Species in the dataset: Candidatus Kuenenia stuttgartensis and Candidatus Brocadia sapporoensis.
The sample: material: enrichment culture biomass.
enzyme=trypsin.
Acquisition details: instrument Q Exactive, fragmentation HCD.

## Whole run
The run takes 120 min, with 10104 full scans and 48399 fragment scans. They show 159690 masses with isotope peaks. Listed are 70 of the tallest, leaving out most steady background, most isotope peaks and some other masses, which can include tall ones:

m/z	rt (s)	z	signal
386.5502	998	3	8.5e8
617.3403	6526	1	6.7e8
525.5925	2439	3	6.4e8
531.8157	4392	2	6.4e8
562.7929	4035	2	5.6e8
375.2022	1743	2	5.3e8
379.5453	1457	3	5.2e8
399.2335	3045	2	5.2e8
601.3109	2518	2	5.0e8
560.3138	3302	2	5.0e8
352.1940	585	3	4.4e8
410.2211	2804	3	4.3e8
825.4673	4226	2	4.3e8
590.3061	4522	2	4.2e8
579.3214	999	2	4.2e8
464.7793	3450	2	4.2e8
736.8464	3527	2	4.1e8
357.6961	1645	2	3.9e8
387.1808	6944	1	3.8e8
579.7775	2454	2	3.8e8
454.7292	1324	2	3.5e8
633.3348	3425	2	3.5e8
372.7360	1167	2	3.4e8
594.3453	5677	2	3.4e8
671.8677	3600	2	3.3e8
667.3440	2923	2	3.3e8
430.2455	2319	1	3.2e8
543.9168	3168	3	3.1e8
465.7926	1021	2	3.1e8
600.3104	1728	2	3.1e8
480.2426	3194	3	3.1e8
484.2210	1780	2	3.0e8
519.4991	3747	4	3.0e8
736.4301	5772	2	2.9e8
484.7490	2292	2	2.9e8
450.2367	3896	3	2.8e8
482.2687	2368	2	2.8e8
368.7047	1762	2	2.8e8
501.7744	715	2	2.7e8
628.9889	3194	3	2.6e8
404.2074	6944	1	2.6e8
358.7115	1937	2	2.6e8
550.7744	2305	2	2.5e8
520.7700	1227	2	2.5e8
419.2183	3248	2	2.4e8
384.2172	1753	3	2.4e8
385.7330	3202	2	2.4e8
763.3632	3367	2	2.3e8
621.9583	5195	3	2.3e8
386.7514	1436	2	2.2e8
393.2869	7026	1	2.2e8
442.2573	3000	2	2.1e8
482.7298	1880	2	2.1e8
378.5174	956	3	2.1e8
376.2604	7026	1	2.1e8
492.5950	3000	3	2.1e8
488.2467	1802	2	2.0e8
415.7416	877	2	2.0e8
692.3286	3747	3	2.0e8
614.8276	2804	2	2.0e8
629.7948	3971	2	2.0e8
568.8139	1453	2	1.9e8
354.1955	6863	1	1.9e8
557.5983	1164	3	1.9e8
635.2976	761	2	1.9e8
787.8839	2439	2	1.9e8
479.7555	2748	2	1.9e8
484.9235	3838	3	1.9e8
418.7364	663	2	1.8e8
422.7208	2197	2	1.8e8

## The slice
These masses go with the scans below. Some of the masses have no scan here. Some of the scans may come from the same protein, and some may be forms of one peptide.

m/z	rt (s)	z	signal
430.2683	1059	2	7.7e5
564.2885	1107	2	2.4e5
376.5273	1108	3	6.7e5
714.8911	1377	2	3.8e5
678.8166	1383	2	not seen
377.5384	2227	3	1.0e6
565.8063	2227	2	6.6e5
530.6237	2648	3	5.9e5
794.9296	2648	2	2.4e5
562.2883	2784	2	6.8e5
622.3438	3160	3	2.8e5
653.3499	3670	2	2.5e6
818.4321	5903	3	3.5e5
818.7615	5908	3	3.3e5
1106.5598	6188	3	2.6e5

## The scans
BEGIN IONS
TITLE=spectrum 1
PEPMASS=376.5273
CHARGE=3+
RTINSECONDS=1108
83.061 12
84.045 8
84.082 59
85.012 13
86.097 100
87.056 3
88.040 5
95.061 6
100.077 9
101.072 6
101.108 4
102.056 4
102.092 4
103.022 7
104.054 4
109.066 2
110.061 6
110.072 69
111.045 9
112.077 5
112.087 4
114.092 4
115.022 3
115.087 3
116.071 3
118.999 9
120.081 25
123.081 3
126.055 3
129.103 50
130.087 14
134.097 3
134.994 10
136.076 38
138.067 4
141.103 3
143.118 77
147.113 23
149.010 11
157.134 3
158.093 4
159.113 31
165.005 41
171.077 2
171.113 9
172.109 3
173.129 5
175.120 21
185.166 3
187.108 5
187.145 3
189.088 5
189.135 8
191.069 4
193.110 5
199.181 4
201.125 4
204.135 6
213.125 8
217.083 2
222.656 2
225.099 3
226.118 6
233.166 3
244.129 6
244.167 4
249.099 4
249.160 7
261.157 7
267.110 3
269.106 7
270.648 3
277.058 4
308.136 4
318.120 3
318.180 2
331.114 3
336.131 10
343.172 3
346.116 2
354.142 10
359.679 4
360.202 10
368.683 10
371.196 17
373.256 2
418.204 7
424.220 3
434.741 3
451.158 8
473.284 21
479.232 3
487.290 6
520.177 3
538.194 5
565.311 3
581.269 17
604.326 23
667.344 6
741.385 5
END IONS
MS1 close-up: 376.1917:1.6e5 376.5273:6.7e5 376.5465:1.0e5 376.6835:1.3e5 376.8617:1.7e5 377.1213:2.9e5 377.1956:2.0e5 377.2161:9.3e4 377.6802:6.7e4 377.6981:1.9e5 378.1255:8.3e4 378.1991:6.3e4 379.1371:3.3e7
Ions assigned: 175.120 [y(1) +R] | 360.202 [y(3) +GQ] | 473.284 [y(4) +I] | 604.326 [y(5) +M] | 741.385 [y(6) +H] | 371.196 [y(6)^2+] | 479.232 [y(8)^2+ +SE] | 171.113 [b(2) +AV] | 158.093 [y(1)-NH3] | 343.172 [y(3)-NH3] | 143.118 [a(2)] | 336.131 [int. SEH-H2O] | 354.142 [int. SEH] | 84.045 [immonium E-H2O] | 86.097 [immonium L/I] | 101.072 [immonium Q] | 102.056 [immonium E] | 104.054 [immonium M] | 110.072 [immonium H] | 112.087 [immonium R-NH3]
Likeliest peptide: AVSEHMIGQR, near certain

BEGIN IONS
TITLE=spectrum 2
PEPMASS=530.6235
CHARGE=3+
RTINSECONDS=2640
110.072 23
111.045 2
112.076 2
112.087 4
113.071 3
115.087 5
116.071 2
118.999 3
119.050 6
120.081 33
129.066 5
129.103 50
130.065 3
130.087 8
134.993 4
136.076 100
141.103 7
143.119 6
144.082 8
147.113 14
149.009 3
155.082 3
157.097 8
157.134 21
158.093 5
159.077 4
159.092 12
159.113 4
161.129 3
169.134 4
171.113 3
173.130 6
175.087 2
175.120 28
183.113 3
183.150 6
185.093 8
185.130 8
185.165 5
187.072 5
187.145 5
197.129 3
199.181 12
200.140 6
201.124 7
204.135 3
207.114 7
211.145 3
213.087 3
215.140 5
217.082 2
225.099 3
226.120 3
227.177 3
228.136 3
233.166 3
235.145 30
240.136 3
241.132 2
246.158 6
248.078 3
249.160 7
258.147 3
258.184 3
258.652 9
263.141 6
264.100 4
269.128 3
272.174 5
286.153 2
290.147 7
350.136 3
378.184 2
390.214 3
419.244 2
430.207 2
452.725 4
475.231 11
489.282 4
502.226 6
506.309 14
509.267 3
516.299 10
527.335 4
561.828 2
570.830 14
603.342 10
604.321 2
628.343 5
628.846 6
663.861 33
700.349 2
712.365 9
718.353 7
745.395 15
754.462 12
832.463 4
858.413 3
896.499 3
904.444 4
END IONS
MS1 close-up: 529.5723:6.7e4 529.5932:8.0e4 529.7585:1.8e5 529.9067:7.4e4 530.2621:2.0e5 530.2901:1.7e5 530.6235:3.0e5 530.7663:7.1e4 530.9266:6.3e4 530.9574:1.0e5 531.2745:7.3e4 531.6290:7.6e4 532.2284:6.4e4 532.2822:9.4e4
Ions assigned: 175.120 [y(1) +R] | 246.158 [y(2) +A] | 754.462 [y(7)] | 506.309 [y(9)^2+ +TR] | 570.830 [y(10)^2+ +E] | 628.343 [y(11)^2+ +D] | 663.861 [y(12)^2+ +A] | 745.395 [y(13)^2+ +Y] | 263.141 [b(2) +VY] | 158.093 [y(1)-NH3] | 286.153 [y(3)-NH3] | 561.828 [y(10)-H2O^2+] | 235.145 [a(2)] | 350.136 [int. YAD] | 502.226 [int. DETR] | 112.087 [immonium R-NH3] | 136.076 [immonium Y] | 628.846 [y(11)^2+ isotope]
Likeliest peptide: VYADETRPLLQGAR picked at isotope +1, near certain

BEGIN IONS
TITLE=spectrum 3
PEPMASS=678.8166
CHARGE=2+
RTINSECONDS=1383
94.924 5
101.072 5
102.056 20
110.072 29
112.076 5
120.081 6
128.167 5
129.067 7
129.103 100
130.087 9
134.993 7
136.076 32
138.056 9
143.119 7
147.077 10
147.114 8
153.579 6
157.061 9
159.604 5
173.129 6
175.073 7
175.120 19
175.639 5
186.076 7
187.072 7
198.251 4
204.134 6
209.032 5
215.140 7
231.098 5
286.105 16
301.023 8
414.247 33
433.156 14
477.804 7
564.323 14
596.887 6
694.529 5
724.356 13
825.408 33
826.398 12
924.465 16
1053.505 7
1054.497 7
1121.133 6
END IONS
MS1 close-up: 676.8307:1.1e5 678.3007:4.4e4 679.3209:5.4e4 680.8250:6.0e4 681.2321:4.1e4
Ions assigned: 175.120 [y(1) +R] | 564.323 [y(5)] | 724.356 [y(6) +C[+57.0215]] | 825.408 [y(7) +T] | 924.465 [y(8) +V] | 1053.505 [y(9) +E] | 175.073 [b(2) +SS] | 433.156 [b(4) +EE] | 157.061 [b(2)-H2O] | 286.105 [b(3)-H2O] | 147.077 [a(2)] | 102.056 [immonium E] | 120.081 [immonium F]
Likeliest peptide: SSEEVTC[+57.0215]GFGKR, near certain

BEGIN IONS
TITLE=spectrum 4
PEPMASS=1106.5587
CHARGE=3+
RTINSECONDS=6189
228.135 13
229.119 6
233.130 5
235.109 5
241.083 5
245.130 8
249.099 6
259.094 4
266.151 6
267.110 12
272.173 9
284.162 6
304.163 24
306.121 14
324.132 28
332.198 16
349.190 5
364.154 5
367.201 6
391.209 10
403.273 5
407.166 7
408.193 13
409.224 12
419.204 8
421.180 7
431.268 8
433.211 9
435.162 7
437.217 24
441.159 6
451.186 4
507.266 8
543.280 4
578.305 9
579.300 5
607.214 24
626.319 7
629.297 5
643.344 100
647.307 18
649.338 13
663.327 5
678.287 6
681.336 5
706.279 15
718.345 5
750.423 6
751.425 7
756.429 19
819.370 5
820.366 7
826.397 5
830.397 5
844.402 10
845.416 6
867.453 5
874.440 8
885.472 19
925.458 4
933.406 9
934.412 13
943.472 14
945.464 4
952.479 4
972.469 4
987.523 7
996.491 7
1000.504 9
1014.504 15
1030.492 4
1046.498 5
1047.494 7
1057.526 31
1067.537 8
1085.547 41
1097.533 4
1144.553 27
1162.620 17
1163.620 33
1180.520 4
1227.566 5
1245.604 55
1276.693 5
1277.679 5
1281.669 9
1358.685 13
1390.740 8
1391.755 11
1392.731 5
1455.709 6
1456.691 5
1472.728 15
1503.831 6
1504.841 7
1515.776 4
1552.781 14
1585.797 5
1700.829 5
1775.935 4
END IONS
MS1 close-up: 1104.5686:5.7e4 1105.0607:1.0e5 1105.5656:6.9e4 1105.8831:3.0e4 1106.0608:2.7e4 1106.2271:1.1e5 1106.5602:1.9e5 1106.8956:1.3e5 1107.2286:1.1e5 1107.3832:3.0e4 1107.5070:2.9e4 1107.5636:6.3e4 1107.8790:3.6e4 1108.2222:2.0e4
Ions assigned: 304.163 [y(2) +ER] | 643.344 [y(5) +PIE] | 756.429 [y(6) +I] | 885.472 [y(7) +E] | 1000.504 [y(8) +D] | 1057.526 [y(9) +G] | 1144.553 [y(10) +S] | 1245.604 [y(11) +T] | 1358.685 [y(12) +I] | 1472.728 [y(13) +N] | 1700.829 [y(15) +DL] | 267.110 [b(2) +EH] | 324.132 [b(3) +G] | 437.217 [b(4) +I] | 681.336 [b(6) +PF] | 844.402 [b(7) +Y] | 943.472 [b(8) +V] | 1014.504 [b(9) +A] | 1085.547 [b(10) +A] | 543.280 [b(10)^2+] | 1281.669 [b(12) +PV] | 626.319 [y(5)-NH3] | 867.453 [y(7)-H2O] | 1455.709 [y(13)-NH3] | 249.099 [b(2)-H2O] | 306.121 [b(3)-H2O] | 419.204 [b(4)-H2O] | 663.327 [b(6)-H2O] | 826.397 [b(7)-H2O] | 925.458 [b(8)-H2O] | 996.491 [b(9)-H2O] | 1067.537 [b(10)-H2O] | 409.224 [a(4)] | 228.135 [int. LN] | 229.119 [int. DL] | 241.083 [int. EE-H2O] | 245.130 [int. PF] | 259.094 [int. EE] | 266.151 [int. PVS-H2O] | 284.162 [int. PVS] | 364.154 [int. TFD] | 408.193 [int. PFY] | 451.186 [int. STFD] | 507.266 [int. PFYV] | 647.307 [int. PVSTFD] | 649.338 [int. PFYVAA]
Likeliest peptide: EHGIPFYVAAPVSTFDLNITSGDEIPIEER picked at isotope +1, near certain

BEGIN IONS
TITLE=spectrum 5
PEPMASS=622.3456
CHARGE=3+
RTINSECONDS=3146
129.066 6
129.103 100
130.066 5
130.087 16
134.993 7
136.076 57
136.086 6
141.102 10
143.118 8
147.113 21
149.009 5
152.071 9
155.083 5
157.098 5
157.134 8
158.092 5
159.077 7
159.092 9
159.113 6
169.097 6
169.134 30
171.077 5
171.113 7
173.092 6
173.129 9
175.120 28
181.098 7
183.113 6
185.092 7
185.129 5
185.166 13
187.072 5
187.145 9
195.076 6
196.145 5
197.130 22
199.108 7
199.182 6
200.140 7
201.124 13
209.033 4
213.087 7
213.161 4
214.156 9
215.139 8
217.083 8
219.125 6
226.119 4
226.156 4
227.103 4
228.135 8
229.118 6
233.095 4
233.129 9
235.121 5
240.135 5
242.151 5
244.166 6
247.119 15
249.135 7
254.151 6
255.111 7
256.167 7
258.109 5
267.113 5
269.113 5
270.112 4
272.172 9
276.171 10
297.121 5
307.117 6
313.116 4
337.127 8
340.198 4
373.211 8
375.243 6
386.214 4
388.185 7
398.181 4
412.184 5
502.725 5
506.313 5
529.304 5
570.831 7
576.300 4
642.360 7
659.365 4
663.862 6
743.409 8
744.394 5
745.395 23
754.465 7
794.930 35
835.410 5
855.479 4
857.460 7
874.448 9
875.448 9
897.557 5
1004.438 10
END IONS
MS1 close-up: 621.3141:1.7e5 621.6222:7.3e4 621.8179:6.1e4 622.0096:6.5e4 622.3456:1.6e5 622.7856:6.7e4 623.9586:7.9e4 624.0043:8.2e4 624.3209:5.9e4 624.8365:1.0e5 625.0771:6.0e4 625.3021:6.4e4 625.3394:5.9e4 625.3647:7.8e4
Ions assigned: 175.120 [y(1) +R] | 754.465 [y(7)] | 506.313 [y(9)^2+ +TR] | 570.831 [y(10)^2+ +E] | 663.862 [y(12)^2+ +AD] | 745.395 [y(13)^2+ +Y] | 794.930 [y(14)^2+ +V] | 276.171 [b(2) +FK] | 375.243 [b(3) +V] | 158.092 [y(1)-NH3] | 835.410 [b(7)-H2O] | 136.076 [immonium Y]
Likeliest peptide: FKVYADETRPLLQGAR picked at isotope +1, very likely

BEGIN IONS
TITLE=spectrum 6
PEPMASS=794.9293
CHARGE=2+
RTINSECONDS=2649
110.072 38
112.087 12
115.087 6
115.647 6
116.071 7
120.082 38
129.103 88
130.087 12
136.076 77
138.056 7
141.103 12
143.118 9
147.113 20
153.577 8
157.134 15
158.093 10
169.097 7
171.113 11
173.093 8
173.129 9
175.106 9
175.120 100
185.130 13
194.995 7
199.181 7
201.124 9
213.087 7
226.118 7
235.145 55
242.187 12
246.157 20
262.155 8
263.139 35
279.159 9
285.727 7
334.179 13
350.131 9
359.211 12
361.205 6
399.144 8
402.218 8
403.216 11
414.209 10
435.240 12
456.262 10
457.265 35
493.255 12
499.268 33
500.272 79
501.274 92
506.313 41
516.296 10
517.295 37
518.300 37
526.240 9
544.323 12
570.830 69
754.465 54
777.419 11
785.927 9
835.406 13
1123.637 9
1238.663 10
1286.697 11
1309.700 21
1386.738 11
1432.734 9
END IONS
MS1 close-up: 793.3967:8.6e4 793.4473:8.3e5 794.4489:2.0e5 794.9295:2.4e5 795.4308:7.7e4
Ions assigned: 175.120 [y(1) +R] | 246.157 [y(2) +A] | 544.323 [y(5) +LQG] | 754.465 [y(7) +PL] | 506.313 [y(9)^2+ +TR] | 570.830 [y(10)^2+ +E] | 263.139 [b(2) +VY] | 334.179 [b(3) +A] | 835.406 [b(7)] | 1286.697 [b(11)] | 158.093 [y(1)-NH3] | 414.209 [y(4)-NH3] | 1123.637 [y(10)-NH3] | 1238.663 [y(11)-NH3] | 1309.700 [y(12)-NH3] | 235.145 [a(2)] | 785.927 [precursor-H2O^2+] | 112.087 [immonium R-NH3] | 136.076 [immonium Y]
Likeliest peptide: VYADETRPLLQGAR, near certain

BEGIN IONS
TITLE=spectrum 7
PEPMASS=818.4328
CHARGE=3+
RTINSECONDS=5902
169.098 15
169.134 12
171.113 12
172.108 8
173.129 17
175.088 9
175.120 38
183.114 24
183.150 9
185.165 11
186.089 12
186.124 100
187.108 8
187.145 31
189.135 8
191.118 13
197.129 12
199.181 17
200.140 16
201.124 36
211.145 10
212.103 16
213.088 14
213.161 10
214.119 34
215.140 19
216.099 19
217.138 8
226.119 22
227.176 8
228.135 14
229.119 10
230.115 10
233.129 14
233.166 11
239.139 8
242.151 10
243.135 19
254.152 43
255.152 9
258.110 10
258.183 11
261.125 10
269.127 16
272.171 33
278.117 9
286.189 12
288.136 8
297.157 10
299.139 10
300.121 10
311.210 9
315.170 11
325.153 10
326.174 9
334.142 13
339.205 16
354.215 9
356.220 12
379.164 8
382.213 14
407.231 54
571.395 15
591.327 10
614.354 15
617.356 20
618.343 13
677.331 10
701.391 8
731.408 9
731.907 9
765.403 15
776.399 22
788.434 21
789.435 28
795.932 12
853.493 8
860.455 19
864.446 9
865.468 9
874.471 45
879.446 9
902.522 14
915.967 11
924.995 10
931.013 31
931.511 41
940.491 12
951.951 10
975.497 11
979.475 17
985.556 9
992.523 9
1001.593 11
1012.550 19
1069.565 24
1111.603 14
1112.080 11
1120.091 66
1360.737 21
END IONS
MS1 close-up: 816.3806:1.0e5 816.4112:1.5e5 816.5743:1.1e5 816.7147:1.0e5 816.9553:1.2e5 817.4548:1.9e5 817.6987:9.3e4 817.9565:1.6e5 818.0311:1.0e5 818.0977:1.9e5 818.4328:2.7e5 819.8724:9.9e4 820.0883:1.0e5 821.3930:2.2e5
Ions assigned: 175.120 [y(1) +R] | 618.343 [y(5)] | 765.403 [y(6) +F] | 992.523 [y(8) +NL] | 1360.737 [y(12)] | 874.471 [y(16)^2+] | 931.013 [y(17)^2+ +L] | 1012.550 [y(18)^2+ +Y] | 1069.565 [y(19)^2+ +N] | 1120.091 [y(20)^2+ +T] | 214.119 [b(2) +NV] | 315.170 [b(3) +T] | 975.497 [y(8)-NH3] | 865.468 [y(16)-H2O^2+] | 297.157 [b(3)-H2O] | 186.124 [a(2)] | 379.164 [int. TNY] | 931.511 [y(17)^2+ isotope]
Likeliest peptide: NVTNYLGSSRPTAVNLFWGLSR picked at isotope +1, very likely

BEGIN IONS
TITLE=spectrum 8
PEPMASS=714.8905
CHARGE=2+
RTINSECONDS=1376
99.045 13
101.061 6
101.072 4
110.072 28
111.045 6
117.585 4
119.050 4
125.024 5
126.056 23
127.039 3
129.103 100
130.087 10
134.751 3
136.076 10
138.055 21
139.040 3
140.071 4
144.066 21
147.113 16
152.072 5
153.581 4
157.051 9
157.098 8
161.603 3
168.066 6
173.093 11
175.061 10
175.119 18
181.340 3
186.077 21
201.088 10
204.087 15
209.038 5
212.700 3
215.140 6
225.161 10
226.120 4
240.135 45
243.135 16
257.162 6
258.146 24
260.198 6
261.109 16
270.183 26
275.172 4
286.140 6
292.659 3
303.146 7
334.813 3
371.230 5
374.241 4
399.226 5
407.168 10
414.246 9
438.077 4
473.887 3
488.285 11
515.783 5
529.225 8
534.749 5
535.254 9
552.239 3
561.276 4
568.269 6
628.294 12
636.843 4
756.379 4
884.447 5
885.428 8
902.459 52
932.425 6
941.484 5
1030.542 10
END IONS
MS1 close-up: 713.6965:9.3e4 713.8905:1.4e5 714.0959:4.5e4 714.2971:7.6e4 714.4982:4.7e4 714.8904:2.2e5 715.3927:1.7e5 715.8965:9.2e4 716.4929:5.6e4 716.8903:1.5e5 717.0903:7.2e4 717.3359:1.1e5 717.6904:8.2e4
Ions assigned: 147.113 [y(1) +K] | 275.172 [y(2) +Q] | 374.241 [y(3) +V] | 488.285 [y(4) +N] | 902.459 [y(8)] | 515.783 [y(9)^2+ +K] | 636.843 [y(11)^2+ +IE] | 157.098 [b(2) +GV] | 270.183 [b(3) +I] | 399.226 [b(4) +E] | 130.087 [y(1)-NH3] | 257.162 [y(2)-H2O] | 258.146 [y(2)-NH3] | 884.447 [y(8)-H2O] | 885.428 [y(8)-NH3] | 129.103 [a(2)] | 371.230 [a(4)] | 286.140 [int. PST] | 529.225 [int. PSTEN] | 628.294 [int. PSTENV] | 101.072 [immonium Q]
Likeliest peptide: GVIEKPSTENVQK, near certain

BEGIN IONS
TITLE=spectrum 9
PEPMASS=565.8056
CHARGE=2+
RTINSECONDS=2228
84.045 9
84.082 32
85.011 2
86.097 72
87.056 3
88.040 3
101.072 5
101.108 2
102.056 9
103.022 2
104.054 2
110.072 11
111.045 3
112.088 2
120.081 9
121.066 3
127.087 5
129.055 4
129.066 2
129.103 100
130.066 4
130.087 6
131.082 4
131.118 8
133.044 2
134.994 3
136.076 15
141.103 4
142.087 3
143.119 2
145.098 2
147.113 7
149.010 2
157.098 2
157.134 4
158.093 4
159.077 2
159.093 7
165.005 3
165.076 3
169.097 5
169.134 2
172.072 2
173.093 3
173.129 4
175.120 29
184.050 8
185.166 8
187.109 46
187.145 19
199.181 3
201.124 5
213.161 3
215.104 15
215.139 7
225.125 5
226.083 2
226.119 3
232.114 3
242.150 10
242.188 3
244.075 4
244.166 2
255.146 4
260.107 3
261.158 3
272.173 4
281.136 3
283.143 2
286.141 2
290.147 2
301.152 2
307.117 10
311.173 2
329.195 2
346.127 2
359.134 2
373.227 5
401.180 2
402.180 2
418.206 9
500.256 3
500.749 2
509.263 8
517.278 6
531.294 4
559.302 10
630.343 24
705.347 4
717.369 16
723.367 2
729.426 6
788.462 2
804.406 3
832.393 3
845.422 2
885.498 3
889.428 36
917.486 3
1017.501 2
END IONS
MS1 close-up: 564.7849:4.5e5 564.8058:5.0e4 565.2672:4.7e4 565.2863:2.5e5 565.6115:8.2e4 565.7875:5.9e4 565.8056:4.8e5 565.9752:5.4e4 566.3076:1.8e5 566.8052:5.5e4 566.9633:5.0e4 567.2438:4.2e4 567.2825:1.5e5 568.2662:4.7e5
Ions assigned: 175.120 [y(1) +R] | 290.147 [y(2) +D] | 418.206 [y(4) +GA] | 517.278 [y(5) +V] | 729.426 [y(7) +VI] | 509.263 [y(9)^2+ +QC[+57.0215]] | 242.150 [b(2) +IQ] | 402.180 [b(3) +C[+57.0215]] | 158.093 [y(1)-NH3] | 401.180 [y(4)-NH3] | 500.256 [y(5)-NH3] | 500.749 [y(9)-NH3^2+] | 225.125 [b(2)-NH3] | 84.045 [immonium Q-NH3] | 86.097 [immonium L/I] | 88.040 [immonium D] | 101.072 [immonium Q] | 112.088 [immonium R-NH3] | 133.044 [immonium C(cam)]
Likeliest peptide: IQC[+57.0215]VIVGADR, near certain

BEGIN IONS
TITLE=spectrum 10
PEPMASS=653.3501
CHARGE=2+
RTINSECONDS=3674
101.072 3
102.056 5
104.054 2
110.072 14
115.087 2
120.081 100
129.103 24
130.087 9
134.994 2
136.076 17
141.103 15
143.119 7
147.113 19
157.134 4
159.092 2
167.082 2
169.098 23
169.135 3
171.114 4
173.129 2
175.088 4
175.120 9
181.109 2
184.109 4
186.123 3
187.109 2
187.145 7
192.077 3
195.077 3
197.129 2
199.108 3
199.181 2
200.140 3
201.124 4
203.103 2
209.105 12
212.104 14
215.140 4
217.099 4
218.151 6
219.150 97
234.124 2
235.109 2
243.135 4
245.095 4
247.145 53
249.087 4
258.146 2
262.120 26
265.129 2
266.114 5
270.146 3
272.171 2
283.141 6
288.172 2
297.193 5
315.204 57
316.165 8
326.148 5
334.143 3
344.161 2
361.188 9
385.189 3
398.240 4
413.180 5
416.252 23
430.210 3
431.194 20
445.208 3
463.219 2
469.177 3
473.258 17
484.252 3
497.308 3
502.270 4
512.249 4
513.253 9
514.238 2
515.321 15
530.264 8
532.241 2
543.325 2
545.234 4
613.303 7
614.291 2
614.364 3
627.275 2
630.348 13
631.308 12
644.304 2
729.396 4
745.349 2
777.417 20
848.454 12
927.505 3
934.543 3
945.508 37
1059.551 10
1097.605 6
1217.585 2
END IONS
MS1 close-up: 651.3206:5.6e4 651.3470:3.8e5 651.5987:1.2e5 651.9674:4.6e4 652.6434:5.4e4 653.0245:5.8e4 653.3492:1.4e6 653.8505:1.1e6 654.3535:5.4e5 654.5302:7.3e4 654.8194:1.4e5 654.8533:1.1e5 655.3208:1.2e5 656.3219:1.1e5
Ions assigned: 147.113 [y(1) +K] | 218.151 [y(2) +A] | 315.204 [y(3) +P] | 416.252 [y(4) +T] | 515.321 [y(5) +V] | 630.348 [y(6) +D] | 777.417 [y(7) +F] | 848.454 [y(8) +A] | 945.508 [y(9) +P] | 473.258 [y(9)^2+] | 1059.551 [y(10) +N] | 247.145 [b(2) +VF] | 361.188 [b(3) +N] | 129.103 [y(1)-H2O] | 130.087 [y(1)-NH3] | 200.140 [y(2)-H2O] | 201.124 [y(2)-NH3] | 297.193 [y(3)-H2O] | 398.240 [y(4)-H2O] | 497.308 [y(5)-H2O] | 927.505 [y(9)-H2O] | 344.161 [b(3)-NH3] | 512.249 [b(5)-NH3] | 219.150 [a(2)] | 141.103 [int. PA-CO] | 169.098 [int. PA] | 171.114 [int. TP-CO] | 184.109 [int. NP-CO] | 199.108 [int. TP] | 212.104 [int. NP] | 234.124 [int. FN-CO] | 262.120 [int. FN] | 270.146 [int. TPA] | 283.141 [int. NPA] | 316.165 [int. PAF] | 334.143 [int. AFD] | 430.210 [int. FNPA] | 431.194 [int. PAFD] | 463.219 [int. FDVT] | 530.264 [int. PAFDV] | 631.308 [int. PAFDVT] | 120.081 [immonium F]
Likeliest peptide: VFNPAFDVTPAK, near certain

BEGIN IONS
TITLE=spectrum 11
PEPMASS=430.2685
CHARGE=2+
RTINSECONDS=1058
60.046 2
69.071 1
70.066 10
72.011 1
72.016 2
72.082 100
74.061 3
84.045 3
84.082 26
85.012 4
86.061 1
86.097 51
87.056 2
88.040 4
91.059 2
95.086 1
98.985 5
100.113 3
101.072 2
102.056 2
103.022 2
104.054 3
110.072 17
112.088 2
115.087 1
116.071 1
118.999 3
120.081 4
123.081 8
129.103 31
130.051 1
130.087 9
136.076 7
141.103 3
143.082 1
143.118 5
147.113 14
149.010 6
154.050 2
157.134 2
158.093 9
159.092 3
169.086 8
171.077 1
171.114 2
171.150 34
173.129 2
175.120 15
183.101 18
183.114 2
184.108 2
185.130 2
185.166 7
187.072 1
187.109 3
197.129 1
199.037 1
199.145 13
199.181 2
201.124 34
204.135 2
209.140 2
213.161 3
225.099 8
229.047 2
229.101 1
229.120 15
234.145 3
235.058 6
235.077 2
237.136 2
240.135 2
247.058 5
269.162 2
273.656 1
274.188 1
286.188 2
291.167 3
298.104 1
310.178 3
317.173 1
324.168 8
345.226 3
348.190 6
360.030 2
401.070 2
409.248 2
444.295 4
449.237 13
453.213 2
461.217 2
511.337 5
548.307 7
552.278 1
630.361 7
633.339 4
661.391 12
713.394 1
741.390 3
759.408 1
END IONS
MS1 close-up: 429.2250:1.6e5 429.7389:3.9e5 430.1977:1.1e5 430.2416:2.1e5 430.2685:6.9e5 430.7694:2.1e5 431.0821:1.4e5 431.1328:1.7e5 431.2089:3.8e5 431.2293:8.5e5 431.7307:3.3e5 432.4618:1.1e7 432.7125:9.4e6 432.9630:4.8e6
Ions assigned: 147.113 [y(1) +K] | 234.145 [y(2) +S] | 291.167 [y(3) +G] | 348.190 [y(4) +G] | 449.237 [y(5) +T] | 548.307 [y(6) +V] | 661.391 [y(7) +L] | 199.145 [b(2) +VV] | 129.103 [y(1)-H2O] | 130.087 [y(1)-NH3] | 171.150 [a(2)] | 60.046 [immonium S] | 72.082 [immonium V] | 74.061 [immonium T] | 84.082 [immonium K-NH3] | 86.097 [immonium L/I]
Likeliest peptide: VVLVTGGSK, near certain

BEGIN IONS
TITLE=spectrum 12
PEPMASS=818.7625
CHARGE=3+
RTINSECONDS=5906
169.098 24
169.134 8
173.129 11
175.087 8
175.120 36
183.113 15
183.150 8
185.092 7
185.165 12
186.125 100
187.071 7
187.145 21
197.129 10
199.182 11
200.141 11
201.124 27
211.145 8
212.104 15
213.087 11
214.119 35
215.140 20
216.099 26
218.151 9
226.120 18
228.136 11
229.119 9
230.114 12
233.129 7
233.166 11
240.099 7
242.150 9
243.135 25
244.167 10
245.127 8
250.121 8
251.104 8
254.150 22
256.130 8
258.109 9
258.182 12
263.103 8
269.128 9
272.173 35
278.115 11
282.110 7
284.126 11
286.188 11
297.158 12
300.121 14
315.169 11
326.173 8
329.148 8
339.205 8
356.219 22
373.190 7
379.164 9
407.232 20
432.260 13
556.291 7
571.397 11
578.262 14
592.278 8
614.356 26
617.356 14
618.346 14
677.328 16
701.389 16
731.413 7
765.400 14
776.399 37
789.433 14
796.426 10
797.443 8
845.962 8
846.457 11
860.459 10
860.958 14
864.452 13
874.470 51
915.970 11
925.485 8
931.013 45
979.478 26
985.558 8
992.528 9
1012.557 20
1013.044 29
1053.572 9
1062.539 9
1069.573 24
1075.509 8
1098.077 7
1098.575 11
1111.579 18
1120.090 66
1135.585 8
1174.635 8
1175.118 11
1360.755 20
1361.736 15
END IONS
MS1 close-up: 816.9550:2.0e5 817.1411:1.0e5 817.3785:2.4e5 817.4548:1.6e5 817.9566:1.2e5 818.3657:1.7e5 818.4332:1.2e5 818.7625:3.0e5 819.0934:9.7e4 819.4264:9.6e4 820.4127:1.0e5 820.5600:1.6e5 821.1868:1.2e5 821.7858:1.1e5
Ions assigned: 175.120 [y(1) +R] | 432.260 [y(4) +GLS] | 618.346 [y(5) +W] | 765.400 [y(6) +F] | 992.528 [y(8) +NL] | 1360.755 [y(12)] | 845.962 [y(15)^2+ +SSR] | 874.470 [y(16)^2+ +G] | 931.013 [y(17)^2+ +L] | 1012.557 [y(18)^2+ +Y] | 1069.573 [y(19)^2+ +N] | 1120.090 [y(20)^2+ +T] | 214.119 [b(2) +NV] | 315.169 [b(3) +T] | 592.278 [b(5) +NY] | 245.127 [y(2)-NH3] | 1111.579 [y(20)-NH3^2+] | 297.158 [b(3)-H2O] | 1075.509 [b(10)-NH3] | 186.125 [a(2)] | 379.164 [int. TNY] | 846.457 [y(15)^2+ isotope]
Likeliest peptide: NVTNYLGSSRPTAVNLFWGLSR picked at isotope +2, very likely

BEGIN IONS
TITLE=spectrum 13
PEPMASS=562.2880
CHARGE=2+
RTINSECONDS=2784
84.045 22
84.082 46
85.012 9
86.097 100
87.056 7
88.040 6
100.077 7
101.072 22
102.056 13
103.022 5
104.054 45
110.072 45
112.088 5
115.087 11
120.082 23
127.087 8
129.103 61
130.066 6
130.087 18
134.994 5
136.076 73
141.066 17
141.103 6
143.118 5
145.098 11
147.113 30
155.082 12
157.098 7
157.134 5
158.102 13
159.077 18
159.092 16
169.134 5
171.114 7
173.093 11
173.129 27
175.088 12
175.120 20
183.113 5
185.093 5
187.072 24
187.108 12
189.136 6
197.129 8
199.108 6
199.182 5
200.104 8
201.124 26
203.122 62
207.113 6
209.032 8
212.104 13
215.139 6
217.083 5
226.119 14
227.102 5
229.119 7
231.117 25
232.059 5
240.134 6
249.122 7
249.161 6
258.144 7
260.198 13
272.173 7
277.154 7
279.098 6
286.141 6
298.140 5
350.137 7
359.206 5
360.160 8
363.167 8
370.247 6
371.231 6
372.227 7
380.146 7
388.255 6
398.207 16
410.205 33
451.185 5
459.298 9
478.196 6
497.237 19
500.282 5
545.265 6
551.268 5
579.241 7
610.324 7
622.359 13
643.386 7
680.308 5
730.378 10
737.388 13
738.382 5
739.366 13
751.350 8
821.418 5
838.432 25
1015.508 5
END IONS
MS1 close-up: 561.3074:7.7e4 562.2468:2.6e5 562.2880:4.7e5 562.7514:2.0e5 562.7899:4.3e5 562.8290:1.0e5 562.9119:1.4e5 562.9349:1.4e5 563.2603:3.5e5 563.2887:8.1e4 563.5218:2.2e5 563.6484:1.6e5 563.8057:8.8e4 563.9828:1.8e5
Ions assigned: 147.113 [y(1) +K] | 260.198 [y(2) +I] | 388.255 [y(3) +Q] | 459.298 [y(4) +A] | 622.359 [y(5) +Y] | 737.388 [y(6) +D] | 838.432 [y(7) +T] | 187.072 [b(2) +AD] | 286.141 [b(3) +V] | 129.103 [y(1)-H2O] | 130.087 [y(1)-NH3] | 370.247 [y(3)-H2O] | 371.231 [y(3)-NH3] | 159.077 [a(2)] | 258.144 [a(3)] | 350.137 [int. DYA] | 363.167 [int. YAQ] | 380.146 [int. TDY] | 451.185 [int. TDYA] | 478.196 [int. DYAQ] | 84.045 [immonium Q-NH3] | 84.082 [immonium K-NH3] | 86.097 [immonium L/I] | 88.040 [immonium D] | 101.072 [immonium Q] | 136.076 [immonium Y]
Likeliest peptide: ADVTDYAQIK, near certain

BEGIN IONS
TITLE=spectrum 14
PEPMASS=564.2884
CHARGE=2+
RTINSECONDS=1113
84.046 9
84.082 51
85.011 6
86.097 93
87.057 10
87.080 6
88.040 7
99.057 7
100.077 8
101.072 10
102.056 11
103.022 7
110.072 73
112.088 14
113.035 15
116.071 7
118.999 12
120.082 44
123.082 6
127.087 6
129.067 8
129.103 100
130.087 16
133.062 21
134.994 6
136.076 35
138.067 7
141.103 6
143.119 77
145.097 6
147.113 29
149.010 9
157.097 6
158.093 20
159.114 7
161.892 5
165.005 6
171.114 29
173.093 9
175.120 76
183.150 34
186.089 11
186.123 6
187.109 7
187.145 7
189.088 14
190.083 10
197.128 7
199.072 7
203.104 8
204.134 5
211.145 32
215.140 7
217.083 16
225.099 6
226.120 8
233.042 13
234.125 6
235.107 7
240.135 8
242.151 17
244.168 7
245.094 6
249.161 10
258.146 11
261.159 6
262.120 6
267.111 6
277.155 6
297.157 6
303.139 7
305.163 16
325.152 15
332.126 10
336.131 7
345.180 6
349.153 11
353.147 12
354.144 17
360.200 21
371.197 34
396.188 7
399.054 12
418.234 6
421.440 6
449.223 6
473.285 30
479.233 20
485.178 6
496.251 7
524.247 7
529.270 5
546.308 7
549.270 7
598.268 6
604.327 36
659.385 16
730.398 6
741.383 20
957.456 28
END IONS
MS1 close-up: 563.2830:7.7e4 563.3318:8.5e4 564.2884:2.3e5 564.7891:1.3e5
The same neutral mass as scan 1, in a different charge state and at about the same time. The peaks in common include scan 1's b(2), y(1), y(3), y(4), y(5), y(6), y(6)^2+ and y(8)^2+.
Ions assigned: 175.120 [y(1) +R] | 360.200 [y(3) +GQ] | 473.285 [y(4) +I] | 604.327 [y(5) +M] | 741.383 [y(6) +H] | 371.197 [y(6)^2+] | 957.456 [y(8) +SE] | 479.233 [y(8)^2+] | 171.114 [b(2) +AV] | 258.146 [b(3) +S] | 524.247 [b(5) +EH] | 158.093 [y(1)-NH3] | 240.135 [b(3)-H2O] | 143.119 [a(2)] | 496.251 [a(5)] | 336.131 [int. SEH-H2O] | 354.144 [int. SEH] | 84.046 [immonium E-H2O] | 86.097 [immonium L/I] | 101.072 [immonium Q] | 102.056 [immonium E] | 110.072 [immonium H] | 112.088 [immonium R-NH3]
Likeliest peptide: AVSEHMIGQR, near certain

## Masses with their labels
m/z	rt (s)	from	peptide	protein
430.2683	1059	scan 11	VVLVTGGSK	fabG
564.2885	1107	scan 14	AVSEHMIGQR	fabG
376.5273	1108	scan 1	AVSEHMIGQR	fabG
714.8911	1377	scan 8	GVIEKPSTENVQK	mtnA
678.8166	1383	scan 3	SSEEVTC[+57.0215]GFGKR	mtnA
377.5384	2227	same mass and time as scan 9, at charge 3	IQC[+57.0215]VIVGADR	mtnA
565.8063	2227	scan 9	IQC[+57.0215]VIVGADR	mtnA
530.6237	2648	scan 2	VYADETRPLLQGAR picked at isotope +1	mtnA
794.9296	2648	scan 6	VYADETRPLLQGAR	mtnA
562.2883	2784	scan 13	ADVTDYAQIK	fabG
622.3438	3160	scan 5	FKVYADETRPLLQGAR picked at isotope +1	mtnA
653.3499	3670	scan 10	VFNPAFDVTPAK	mtnA
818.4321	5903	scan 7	NVTNYLGSSRPTAVNLFWGLSR picked at isotope +1	mtnA
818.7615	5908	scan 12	NVTNYLGSSRPTAVNLFWGLSR picked at isotope +2	mtnA
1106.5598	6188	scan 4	EHGIPFYVAAPVSTFDLNITSGDEIPIEER picked at isotope +1	mtnA

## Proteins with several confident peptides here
- Scans 1, 11, 13 and 14: 3 peptides of 3-oxoacyl-[acyl-carrier-protein] reductase FabG (fabG, A0A2C9CC77, Kuenenia stuttgartiensis). These scans cover residues 11-19, 66-75 and 128-137 of its 250 residues.
- Scans 2, 3, 4, 5, 6, 7, 8, 9, 10 and 12: 8 peptides of Methylthioribose-1-phosphate isomerase (mtnA, A0A2C9CD35, Kuenenia stuttgartiensis). These scans cover residues 83-104, 187-202, 232-241, 263-304, 312-323 and 333-345 of its 349 residues.